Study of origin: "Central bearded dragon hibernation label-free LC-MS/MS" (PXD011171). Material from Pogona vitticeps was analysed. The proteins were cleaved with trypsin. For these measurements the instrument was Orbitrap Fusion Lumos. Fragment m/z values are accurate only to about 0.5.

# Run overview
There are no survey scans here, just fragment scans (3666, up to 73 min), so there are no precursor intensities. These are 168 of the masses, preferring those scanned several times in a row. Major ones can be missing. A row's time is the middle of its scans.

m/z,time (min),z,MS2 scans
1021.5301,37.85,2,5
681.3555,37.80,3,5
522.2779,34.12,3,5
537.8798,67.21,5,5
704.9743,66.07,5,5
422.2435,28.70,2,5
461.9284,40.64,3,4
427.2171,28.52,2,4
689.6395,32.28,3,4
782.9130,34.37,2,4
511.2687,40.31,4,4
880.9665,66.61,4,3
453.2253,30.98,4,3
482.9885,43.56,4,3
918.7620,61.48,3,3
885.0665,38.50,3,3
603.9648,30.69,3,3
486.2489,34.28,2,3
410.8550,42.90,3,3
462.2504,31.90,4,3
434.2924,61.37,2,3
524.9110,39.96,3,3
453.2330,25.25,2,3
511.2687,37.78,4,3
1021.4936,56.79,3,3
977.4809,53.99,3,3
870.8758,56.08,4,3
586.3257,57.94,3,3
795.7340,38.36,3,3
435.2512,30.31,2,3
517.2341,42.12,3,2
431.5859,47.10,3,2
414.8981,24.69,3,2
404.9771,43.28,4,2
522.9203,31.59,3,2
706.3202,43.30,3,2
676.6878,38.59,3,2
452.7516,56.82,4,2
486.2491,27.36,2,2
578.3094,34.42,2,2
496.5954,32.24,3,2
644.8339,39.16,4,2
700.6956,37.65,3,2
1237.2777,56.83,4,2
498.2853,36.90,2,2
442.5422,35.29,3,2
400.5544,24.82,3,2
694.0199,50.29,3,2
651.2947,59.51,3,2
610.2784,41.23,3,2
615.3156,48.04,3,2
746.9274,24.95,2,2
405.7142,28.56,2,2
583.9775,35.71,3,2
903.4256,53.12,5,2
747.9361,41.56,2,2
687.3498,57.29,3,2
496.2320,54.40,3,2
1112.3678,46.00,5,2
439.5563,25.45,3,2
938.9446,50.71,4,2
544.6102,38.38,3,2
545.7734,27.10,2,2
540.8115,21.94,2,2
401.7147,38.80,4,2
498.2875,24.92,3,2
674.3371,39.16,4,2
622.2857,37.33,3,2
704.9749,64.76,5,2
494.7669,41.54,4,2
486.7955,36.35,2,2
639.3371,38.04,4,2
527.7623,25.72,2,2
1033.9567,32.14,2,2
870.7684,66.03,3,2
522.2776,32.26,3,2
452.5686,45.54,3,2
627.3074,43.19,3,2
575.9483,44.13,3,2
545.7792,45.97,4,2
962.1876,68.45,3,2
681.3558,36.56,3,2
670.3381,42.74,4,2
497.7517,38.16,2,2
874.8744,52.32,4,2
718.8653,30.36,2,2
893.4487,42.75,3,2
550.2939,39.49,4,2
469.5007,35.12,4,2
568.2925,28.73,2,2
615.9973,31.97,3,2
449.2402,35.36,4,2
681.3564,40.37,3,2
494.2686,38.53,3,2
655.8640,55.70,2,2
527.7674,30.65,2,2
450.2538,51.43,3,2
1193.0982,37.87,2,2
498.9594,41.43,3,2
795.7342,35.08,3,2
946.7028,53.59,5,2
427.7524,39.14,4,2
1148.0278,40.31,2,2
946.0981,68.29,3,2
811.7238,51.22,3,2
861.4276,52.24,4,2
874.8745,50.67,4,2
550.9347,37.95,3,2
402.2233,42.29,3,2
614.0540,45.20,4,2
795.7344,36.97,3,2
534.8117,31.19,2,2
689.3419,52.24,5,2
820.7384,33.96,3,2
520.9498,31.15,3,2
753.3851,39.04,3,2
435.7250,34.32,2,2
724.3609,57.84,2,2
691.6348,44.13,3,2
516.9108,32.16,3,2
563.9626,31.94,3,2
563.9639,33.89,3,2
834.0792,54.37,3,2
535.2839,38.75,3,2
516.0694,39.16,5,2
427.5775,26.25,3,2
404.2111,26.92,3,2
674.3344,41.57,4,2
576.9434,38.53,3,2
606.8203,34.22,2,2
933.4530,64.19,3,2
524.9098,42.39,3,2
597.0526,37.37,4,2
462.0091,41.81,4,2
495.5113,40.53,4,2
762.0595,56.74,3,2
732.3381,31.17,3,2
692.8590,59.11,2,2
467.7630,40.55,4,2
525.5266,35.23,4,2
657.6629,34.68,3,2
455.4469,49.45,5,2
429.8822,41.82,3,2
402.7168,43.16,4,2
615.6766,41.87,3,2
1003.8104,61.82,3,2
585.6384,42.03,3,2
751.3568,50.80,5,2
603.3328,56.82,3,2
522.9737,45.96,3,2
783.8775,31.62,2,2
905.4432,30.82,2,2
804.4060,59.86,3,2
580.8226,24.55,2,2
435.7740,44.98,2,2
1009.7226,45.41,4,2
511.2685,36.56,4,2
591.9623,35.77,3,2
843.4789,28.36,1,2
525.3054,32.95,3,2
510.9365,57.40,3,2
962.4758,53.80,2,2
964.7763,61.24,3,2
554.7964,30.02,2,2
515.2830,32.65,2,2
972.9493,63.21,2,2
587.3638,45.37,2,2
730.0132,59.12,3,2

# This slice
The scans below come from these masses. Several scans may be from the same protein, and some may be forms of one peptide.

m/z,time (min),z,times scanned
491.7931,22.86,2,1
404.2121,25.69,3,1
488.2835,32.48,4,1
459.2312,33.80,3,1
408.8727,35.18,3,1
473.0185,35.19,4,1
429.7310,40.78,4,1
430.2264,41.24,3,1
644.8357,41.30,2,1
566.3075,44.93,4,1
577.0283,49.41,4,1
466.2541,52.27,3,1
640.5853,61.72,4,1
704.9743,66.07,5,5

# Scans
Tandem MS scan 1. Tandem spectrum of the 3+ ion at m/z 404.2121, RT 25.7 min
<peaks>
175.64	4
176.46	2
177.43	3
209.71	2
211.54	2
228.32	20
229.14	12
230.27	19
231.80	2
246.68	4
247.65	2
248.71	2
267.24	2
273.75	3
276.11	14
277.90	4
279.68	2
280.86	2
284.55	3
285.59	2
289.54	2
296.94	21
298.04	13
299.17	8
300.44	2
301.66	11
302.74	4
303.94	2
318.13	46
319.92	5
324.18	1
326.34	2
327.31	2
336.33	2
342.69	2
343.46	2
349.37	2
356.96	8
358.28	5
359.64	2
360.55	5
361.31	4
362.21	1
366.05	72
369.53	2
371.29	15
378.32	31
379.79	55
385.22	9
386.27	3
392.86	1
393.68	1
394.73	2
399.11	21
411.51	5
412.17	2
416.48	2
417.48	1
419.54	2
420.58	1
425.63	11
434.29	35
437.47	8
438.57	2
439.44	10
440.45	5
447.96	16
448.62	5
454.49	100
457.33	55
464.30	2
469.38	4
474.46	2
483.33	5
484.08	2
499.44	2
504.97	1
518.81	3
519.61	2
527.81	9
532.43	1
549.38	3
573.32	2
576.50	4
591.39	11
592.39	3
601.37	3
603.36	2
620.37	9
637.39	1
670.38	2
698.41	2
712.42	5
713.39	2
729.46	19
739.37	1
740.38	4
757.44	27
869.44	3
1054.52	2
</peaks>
Suggested sequence: no confident match

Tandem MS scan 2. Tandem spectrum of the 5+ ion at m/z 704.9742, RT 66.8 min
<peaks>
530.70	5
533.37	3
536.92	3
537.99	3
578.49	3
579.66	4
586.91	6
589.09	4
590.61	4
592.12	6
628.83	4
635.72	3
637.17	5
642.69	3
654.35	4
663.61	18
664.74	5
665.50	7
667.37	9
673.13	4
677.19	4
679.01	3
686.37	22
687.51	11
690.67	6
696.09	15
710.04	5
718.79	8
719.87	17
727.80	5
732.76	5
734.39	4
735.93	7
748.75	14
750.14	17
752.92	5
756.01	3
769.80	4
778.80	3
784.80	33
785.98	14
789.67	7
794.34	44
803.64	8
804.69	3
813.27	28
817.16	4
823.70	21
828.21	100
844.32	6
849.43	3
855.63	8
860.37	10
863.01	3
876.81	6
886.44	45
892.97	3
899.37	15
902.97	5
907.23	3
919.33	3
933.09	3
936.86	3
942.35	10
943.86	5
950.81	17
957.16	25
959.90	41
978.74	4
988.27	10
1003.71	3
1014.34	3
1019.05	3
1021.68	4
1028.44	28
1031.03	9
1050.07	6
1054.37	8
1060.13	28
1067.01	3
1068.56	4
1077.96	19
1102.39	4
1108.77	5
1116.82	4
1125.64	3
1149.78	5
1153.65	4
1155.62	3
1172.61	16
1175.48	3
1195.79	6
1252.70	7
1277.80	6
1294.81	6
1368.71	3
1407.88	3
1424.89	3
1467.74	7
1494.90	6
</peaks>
Suggested sequence: unidentified

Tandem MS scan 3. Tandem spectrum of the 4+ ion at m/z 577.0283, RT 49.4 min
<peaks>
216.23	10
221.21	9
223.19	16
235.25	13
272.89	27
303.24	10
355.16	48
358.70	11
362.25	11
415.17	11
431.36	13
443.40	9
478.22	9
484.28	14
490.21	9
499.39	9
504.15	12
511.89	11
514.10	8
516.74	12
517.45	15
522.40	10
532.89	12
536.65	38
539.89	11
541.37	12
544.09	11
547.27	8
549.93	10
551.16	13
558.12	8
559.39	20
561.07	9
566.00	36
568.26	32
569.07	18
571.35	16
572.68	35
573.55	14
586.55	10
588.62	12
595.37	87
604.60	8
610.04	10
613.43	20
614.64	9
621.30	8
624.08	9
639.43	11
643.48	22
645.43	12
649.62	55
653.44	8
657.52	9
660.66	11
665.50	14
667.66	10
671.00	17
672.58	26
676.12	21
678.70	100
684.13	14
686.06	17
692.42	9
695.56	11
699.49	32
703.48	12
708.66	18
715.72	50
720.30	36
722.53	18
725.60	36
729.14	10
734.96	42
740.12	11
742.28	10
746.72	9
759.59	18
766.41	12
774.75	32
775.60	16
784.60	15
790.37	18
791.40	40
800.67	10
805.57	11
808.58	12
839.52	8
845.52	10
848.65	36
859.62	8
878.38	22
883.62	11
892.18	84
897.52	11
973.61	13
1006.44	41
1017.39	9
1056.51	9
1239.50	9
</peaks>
Suggested sequence: SGQSYSFVTRSEMEGDIKAGR
How sure: 99%
Peak labels: y18^3 at 678.70, y16^3 at 595.37, y16^2 at 892.18, y17^3 at 649.62, y13^2 at 725.60, y15^2 at 848.65, y15^3 at 566.00, p-H2O^4 at 572.68, y14^2 at 774.75, b12^2 at 665.50, y17^2 at 973.61, y4 at 431.36, y3 at 303.24, y8 at 845.52

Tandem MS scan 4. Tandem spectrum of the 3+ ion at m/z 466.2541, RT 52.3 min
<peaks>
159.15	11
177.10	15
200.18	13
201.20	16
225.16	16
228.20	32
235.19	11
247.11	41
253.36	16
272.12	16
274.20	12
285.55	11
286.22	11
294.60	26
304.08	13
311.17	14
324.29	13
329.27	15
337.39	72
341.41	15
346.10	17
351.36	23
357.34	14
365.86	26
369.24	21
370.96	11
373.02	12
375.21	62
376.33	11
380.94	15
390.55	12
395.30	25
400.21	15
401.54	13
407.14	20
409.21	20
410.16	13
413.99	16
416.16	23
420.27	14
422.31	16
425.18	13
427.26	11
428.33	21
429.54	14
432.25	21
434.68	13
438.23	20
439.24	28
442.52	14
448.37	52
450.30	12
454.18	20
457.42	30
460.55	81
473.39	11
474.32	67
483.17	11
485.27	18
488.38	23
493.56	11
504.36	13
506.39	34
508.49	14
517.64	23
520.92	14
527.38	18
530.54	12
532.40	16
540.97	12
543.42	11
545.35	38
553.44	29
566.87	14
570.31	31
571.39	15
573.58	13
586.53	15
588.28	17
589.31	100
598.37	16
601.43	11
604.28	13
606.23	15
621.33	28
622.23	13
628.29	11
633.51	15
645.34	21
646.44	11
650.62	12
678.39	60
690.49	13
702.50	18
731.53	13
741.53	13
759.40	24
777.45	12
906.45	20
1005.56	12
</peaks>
Suggested sequence: QYAKDIGFVKLD
How sure: 98%
Peak labels: p-H2O^3 at 460.55, y4 at 474.32, y3 at 375.21, y6 at 678.39, y2 at 247.11, y10^2 at 553.44, y5 at 621.33, y8 at 906.45, b5-H2O at 588.28, b3-NH3 at 346.10, b5 at 606.23, y5+i at 622.23, y5-NH3 at 604.28, y3+i at 376.33

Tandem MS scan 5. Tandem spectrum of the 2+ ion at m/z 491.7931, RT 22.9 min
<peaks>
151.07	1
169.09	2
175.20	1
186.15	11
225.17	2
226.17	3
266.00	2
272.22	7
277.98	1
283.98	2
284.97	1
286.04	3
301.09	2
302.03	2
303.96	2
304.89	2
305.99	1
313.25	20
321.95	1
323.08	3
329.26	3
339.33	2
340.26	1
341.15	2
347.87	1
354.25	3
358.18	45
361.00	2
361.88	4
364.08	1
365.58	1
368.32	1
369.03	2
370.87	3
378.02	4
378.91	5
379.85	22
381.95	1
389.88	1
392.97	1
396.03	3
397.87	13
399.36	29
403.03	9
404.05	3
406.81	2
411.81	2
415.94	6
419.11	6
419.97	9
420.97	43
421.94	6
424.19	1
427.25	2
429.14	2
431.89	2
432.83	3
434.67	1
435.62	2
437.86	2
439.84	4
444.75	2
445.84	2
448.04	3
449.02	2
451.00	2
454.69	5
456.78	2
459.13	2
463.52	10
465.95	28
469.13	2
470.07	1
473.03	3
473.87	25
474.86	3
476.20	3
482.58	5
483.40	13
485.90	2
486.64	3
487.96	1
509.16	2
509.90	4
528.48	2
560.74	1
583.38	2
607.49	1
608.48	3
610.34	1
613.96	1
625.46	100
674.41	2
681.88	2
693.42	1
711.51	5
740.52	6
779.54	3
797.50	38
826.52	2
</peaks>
Suggested sequence: GKGDPKKPR
How sure: 99%
Peak labels: y5 at 625.46, b4 at 358.18, y7 at 797.50, y7^2 at 399.36, y5^2 at 313.25, b2 at 186.15, y8^2 at 463.52, y2 at 272.22, y6 at 740.52, b7 at 711.51, y7-H2O at 779.54, y5-NH3 at 608.48, b3-NH3 at 226.17, y4 at 528.48, a5 at 427.25, b4-NH3 at 341.15, b2-NH3 at 169.09

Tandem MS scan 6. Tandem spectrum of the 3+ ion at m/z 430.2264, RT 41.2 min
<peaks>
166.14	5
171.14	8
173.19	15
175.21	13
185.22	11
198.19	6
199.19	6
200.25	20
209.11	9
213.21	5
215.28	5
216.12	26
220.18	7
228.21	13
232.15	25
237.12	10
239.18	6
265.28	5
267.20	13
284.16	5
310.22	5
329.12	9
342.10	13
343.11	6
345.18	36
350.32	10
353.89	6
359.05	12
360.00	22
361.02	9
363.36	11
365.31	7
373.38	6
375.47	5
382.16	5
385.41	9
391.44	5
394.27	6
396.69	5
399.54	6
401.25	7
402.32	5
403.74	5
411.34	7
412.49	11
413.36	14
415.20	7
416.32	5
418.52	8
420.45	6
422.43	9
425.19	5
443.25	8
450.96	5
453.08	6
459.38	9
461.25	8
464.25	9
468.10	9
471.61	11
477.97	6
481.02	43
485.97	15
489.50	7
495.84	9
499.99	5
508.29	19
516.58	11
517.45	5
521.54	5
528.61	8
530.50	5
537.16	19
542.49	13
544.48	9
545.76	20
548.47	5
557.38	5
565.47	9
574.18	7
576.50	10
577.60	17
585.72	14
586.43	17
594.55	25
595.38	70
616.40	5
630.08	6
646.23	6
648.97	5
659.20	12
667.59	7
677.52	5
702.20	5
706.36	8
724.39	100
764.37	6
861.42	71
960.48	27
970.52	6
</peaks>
Suggested sequence: TNIVHESYIGR
How sure: 99%
Peak labels: y6 at 724.39, y7 at 861.42, y5 at 595.38, y8^2 at 481.02, y3 at 345.18, y8 at 960.48, b2 at 216.12, y10^2 at 594.55, y2 at 232.15, y4 at 508.29, y3^2 at 173.19, y1 at 175.21, b3 at 329.12

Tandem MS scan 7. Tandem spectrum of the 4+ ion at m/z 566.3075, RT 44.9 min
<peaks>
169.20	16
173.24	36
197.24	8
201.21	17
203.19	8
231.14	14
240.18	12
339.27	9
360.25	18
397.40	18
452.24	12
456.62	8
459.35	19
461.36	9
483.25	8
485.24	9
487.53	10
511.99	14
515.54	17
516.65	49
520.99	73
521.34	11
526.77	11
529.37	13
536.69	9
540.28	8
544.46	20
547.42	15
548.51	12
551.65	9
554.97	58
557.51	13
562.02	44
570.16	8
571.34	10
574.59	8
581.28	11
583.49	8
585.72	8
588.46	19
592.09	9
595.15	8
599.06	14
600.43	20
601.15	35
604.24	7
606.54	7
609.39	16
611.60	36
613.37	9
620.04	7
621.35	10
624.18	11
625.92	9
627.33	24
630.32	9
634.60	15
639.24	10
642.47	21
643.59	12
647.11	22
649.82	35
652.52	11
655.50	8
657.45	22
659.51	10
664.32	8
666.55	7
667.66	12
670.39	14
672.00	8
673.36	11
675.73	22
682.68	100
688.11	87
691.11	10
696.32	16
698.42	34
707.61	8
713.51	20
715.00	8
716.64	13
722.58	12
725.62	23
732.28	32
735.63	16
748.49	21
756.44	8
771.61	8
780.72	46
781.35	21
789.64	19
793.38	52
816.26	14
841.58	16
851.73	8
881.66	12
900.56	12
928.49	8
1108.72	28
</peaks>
Suggested sequence: SLDGKAIKVEQATKPSFETGR
How sure: 99%
Peak labels: y19^3 at 688.11, y7 at 793.38, p-H2O^4 at 562.02, a2 at 173.24, y11^2 at 611.60, y18^3 at 649.82, b17^3 at 601.15, y13^2 at 725.62, y14^2 at 789.64, b2 at 201.21, y5 at 609.39, b14^2 at 735.63, y6 at 696.32, y10^2 at 547.42, y16^2 at 881.66, b10^2 at 521.34, b5-H2O at 483.25

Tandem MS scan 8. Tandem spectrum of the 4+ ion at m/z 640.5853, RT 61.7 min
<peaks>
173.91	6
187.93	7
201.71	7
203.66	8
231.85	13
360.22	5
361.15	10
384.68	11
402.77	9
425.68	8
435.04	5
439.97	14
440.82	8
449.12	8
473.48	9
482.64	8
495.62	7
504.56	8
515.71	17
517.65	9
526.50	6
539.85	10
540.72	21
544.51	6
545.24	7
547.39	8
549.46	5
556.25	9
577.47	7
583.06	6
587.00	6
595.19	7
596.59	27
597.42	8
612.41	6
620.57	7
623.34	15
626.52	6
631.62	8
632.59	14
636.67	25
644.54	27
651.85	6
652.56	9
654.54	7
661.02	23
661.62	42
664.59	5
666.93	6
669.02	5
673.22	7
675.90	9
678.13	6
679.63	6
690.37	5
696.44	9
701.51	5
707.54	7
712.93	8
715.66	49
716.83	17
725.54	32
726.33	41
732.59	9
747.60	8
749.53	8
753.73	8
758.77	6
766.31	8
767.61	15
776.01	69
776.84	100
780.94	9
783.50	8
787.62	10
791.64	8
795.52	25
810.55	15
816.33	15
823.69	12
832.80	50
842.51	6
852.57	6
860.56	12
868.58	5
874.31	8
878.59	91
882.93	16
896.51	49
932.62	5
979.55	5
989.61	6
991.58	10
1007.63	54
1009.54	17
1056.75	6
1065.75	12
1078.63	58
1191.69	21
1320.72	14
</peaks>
Suggested sequence: LSTKDSYTLTEELAEYAEIRVK
How sure: 99%
Peak labels: b14^2 at 776.84, y7 at 878.59, y13^2 at 776.01, y9 at 1078.63, y8 at 1007.63, y14^2 at 832.80, b8 at 896.51, y6 at 715.66, y12^2 at 725.54, y5 at 644.54, y10^2 at 596.59, b7 at 795.52, y11^2 at 661.02, y10 at 1191.69, y6+i at 716.83, b9 at 1009.54, y15^2 at 882.93, y21^3 at 816.33, y7^2 or b8-H2O^2 at 439.97, b6 at 632.59, y11 at 1320.72, y14-H2O^2 at 823.69, y7-H2O at 860.56, y18^2 at 1065.75, b9-H2O at 991.58, y9^2 at 539.85, b12-H2O^2 at 675.90, b13-H2O^2 at 732.59, b10^2 at 556.25, y8^2 at 504.56, b5 at 545.24, b11^2 at 620.57, y8-H2O at 989.61, y5-H2O at 626.52

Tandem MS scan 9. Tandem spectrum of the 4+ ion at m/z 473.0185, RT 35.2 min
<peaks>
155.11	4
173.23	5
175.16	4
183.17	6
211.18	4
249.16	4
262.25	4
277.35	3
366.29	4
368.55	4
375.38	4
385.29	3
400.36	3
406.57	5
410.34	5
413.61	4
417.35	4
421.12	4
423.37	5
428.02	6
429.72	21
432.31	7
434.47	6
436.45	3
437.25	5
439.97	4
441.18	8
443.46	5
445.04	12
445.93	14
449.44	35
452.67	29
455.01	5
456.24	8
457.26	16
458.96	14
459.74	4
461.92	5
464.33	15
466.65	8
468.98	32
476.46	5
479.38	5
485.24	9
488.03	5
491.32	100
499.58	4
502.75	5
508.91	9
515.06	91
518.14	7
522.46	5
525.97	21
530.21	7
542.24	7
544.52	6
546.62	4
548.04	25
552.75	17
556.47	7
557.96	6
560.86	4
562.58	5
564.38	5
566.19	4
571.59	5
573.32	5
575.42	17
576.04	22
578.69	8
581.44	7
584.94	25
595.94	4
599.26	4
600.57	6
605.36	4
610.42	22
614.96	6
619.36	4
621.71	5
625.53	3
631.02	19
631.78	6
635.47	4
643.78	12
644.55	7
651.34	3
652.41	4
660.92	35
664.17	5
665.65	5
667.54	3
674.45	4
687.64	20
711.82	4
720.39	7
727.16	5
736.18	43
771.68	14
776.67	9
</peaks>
Suggested sequence: M(+15.99)TVAPSHVVRKNPPLAR
How sure: 99%
Peak labels: y13^3 at 491.32, y14^3 at 515.06, y13^2 at 736.18, b10^2 or y15^3 at 548.04, y9^2 at 525.97, y11^3 at 429.72, y12^2 at 687.64, y12^3 at 458.96, y14^2 at 771.68, y11^2 at 643.78, y4 at 456.24, y1 at 175.16, b2 at 249.16

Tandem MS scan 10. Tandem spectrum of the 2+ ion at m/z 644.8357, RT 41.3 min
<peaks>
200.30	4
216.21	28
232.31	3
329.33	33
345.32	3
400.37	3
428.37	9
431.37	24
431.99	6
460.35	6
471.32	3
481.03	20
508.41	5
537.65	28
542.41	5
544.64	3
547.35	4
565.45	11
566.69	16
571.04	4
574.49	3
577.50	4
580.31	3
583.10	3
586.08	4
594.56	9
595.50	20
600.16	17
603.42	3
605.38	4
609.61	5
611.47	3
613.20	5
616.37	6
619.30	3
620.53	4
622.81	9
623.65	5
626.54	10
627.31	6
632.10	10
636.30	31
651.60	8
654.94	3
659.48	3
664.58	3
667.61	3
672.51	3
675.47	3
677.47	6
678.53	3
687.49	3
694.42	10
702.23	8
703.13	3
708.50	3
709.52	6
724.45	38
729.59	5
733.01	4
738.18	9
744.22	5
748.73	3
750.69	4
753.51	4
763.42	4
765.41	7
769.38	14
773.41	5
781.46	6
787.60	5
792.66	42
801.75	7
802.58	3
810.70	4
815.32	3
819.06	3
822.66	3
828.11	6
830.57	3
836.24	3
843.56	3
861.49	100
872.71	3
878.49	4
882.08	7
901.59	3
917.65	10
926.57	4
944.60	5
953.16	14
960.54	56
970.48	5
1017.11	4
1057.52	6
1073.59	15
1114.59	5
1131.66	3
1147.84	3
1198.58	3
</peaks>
The same neutral mass as scan 6, at another charge and at about the same time. The peaks in common include scan 6's y3, y4, y5, y6, y7, y8, y8^2 and y10^2.
Suggested sequence: TNIVHESYIGR
How sure: 99%
Peak labels: y7 at 861.49, y8 at 960.54, y6 at 724.45, b3 at 329.33, p-H2O^2 at 636.30, b2 at 216.21, y9^2 at 537.65, y7^2 at 431.37, y8^2 at 481.03, y5 at 595.50, y9 at 1073.59, b5 at 565.45, b6 at 694.42, y10^2 at 594.56, b4 at 428.37, b9 at 1057.52, b6-NH3 at 677.47, b7 at 781.46, b8 at 944.60, b10 at 1114.59, y4 at 508.41, b7-H2O at 763.42, b5-H2O at 547.35, b8-H2O at 926.57, a7 at 753.51, y5-H2O at 577.50, y7-H2O at 843.56, y2 at 232.31, a4 at 400.37, b6-NH3+i at 678.53, y3 at 345.32

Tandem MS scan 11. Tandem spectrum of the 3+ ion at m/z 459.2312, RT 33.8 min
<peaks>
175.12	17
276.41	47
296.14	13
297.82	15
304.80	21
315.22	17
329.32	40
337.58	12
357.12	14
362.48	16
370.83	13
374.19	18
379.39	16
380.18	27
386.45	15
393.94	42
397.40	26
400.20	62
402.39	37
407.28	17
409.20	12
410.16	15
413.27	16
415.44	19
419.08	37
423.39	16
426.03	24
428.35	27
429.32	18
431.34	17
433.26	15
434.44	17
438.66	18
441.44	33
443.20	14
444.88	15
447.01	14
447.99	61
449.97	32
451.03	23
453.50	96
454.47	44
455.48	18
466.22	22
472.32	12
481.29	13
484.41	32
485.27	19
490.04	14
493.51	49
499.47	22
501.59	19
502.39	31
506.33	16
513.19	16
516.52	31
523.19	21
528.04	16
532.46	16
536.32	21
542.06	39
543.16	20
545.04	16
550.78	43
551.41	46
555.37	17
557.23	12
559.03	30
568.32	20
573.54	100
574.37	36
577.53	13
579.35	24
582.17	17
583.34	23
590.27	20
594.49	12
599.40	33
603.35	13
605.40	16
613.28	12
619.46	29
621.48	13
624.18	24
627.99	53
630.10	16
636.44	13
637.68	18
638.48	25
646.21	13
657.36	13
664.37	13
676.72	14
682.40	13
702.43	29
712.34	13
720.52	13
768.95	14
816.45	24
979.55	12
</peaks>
Suggested sequence: KMHYNEAQNIK
How sure: 99%
Peak labels: y5 at 573.54, p-H2O^3 at 453.50, b6^2 at 402.39, y5+i at 574.37, y4-H2O at 484.41, y4 at 502.39, y9^2 or b9^2 at 559.03, y6 at 702.43, b3 at 397.40, y7 at 816.45, y3 at 374.19, y8 at 979.55

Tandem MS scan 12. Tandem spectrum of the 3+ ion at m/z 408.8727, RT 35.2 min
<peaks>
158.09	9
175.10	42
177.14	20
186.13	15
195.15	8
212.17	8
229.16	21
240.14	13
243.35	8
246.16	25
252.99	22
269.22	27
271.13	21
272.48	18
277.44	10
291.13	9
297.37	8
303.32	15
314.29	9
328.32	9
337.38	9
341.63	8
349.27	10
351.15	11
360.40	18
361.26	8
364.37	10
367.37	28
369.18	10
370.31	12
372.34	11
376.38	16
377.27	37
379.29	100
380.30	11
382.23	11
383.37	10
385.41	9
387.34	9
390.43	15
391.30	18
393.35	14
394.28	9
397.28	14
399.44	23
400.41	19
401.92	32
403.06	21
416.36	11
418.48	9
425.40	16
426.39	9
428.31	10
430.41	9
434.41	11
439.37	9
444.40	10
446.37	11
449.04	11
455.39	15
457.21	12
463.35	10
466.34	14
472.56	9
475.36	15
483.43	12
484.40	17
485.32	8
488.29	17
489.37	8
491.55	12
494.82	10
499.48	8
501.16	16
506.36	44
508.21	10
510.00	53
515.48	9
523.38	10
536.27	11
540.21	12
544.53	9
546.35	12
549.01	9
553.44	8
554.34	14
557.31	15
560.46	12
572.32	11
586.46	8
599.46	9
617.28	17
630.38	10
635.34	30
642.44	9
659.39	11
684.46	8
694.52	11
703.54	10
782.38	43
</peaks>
Suggested sequence: EKGKFEEMAR
How sure: 99%
Peak labels: y4 at 506.36, y6 at 782.38, y1 at 175.10, y3 at 377.27, y5 at 635.34, y2 at 246.16, b6^2 at 360.40, y8^2 at 484.40, y4-H2O at 488.29, b2-H2O at 240.14, y1-NH3 or b3^2 at 158.09

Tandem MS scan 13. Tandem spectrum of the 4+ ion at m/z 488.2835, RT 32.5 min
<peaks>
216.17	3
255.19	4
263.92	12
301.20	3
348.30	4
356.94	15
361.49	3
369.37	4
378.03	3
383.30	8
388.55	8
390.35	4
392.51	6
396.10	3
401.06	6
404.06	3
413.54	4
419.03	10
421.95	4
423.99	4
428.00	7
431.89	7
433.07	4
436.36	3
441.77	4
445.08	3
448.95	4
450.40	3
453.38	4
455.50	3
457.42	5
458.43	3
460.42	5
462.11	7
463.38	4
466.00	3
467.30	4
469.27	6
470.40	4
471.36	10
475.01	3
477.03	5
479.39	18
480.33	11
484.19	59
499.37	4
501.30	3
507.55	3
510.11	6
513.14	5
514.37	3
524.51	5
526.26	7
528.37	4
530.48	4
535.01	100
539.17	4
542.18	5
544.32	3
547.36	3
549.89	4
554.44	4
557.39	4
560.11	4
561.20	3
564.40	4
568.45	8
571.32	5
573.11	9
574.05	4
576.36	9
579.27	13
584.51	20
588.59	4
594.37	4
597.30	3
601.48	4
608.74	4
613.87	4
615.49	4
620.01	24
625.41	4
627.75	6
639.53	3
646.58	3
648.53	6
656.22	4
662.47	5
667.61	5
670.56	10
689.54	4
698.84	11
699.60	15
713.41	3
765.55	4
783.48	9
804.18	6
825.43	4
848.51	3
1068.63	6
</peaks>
Suggested sequence: SKKPIGTAVPQRTSPTGPK
How sure: 99%
Peak labels: y10^2 at 535.01, p-H2O^4 at 484.19, y12^2 at 620.01, y11^2 at 584.51, b7^2 or y10^3 at 356.94, y17^3 at 579.27, y14^2 at 698.84, y13^2 at 670.56, b8 at 783.48, y17-H2O^3 at 573.11, y10 at 1068.63, y5 at 499.37, y3 at 301.20, b2 at 216.17

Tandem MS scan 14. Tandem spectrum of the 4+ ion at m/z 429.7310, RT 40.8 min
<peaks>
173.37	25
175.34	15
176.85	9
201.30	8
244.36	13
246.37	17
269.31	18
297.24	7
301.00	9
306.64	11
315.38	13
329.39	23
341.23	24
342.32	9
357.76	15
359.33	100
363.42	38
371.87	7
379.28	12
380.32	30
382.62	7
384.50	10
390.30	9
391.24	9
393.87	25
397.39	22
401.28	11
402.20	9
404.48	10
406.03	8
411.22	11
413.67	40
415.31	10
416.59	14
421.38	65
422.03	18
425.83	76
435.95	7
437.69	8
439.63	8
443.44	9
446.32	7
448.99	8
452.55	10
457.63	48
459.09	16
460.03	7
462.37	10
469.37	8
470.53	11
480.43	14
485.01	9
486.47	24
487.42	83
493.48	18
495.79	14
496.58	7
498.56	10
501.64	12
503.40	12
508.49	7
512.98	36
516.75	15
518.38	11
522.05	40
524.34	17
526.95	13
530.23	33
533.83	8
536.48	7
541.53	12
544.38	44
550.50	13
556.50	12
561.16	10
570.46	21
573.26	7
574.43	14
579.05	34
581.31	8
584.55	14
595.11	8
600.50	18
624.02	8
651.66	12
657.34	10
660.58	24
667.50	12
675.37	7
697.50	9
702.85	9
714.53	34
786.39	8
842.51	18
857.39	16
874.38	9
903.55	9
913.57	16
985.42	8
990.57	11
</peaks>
Against scan 11, this peptide measures about 340.22 Da heavier. Moved by the same mass: that scan's y3 to 714.53 (y6 here), y4 to 842.51 (y7 here), y5 to 913.57 (y8 here).
Suggested sequence: KMHYNEAQNIKLAR
How sure: 99%
Peak labels: y3 at 359.33, y4 at 487.42, y8^2 at 457.63, y9^2 at 522.05, y10^2 at 579.05, y6 at 714.53, y13^3 at 530.23, y11^2 at 660.58, y5 at 600.50, y7^2 at 422.03, y7 at 842.51, y2 at 246.37, y8 at 913.57, y1 at 175.34, b3-H2O at 379.28, b5-NH3 at 657.34, y6-NH3 at 697.50, b7 at 874.38, b6-NH3 at 786.39, y4-H2O at 469.37, b8-NH3 at 985.42, b7^2 at 437.69

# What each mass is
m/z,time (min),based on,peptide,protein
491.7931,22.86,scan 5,GKGDPKKPR,HMGB1
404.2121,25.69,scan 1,not assigned,-
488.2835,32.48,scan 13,SKKPIGTAVPQRTSPTGPK,MAPRE3
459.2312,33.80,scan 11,KMHYNEAQNIK,PPP1R2
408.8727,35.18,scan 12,EKGKFEEMAR,HMGB1
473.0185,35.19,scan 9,M(+15.99)TVAPSHVVRKNPPLAR,MAPRE3
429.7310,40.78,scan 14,KMHYNEAQNIKLAR,PPP1R2
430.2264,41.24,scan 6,TNIVHESYIGR,MAG
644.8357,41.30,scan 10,TNIVHESYIGR,MAG
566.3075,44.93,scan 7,SLDGKAIKVEQATKPSFETGR,RBMX
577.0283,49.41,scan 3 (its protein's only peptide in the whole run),SGQSYSFVTRSEMEGDIKAGR,MPP2 (rests on one peptide)
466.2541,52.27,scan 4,QYAKDIGFVKLD,Small ribosomal subunit protein uS14 (A0ABM5FCB5)
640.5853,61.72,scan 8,LSTKDSYTLTEELAEYAEIRVK,MAG
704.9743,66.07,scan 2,not assigned,-

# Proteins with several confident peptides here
- Scans 5 and 12: 2 peptides of High mobility group protein B1 (HMGB1, A0A6J0T6K3). These scans cover residues 2-10 and 56-65 of its 214 residues.
- Scans 6, 8 and 10: 2 peptides of Myelin-associated glycoprotein isoform X2 (MAG, A0A6J0V3V9). These scans cover residues 79-89 and 600-621 of its 621 residues.
- Scans 9 and 13: 2 peptides of Microtubule-associated protein RP/EB family member 3 isoform X1 (MAPRE3, A0ABM5F8L7). These scans cover residues 149-167 and 175-191 of its 280 residues.
- Scans 11 and 14: 2 peptides of Protein phosphatase inhibitor 2 isoform X1 (PPP1R2, A0ABM5G4E9). These scans cover residues 224-237 of its 296 residues.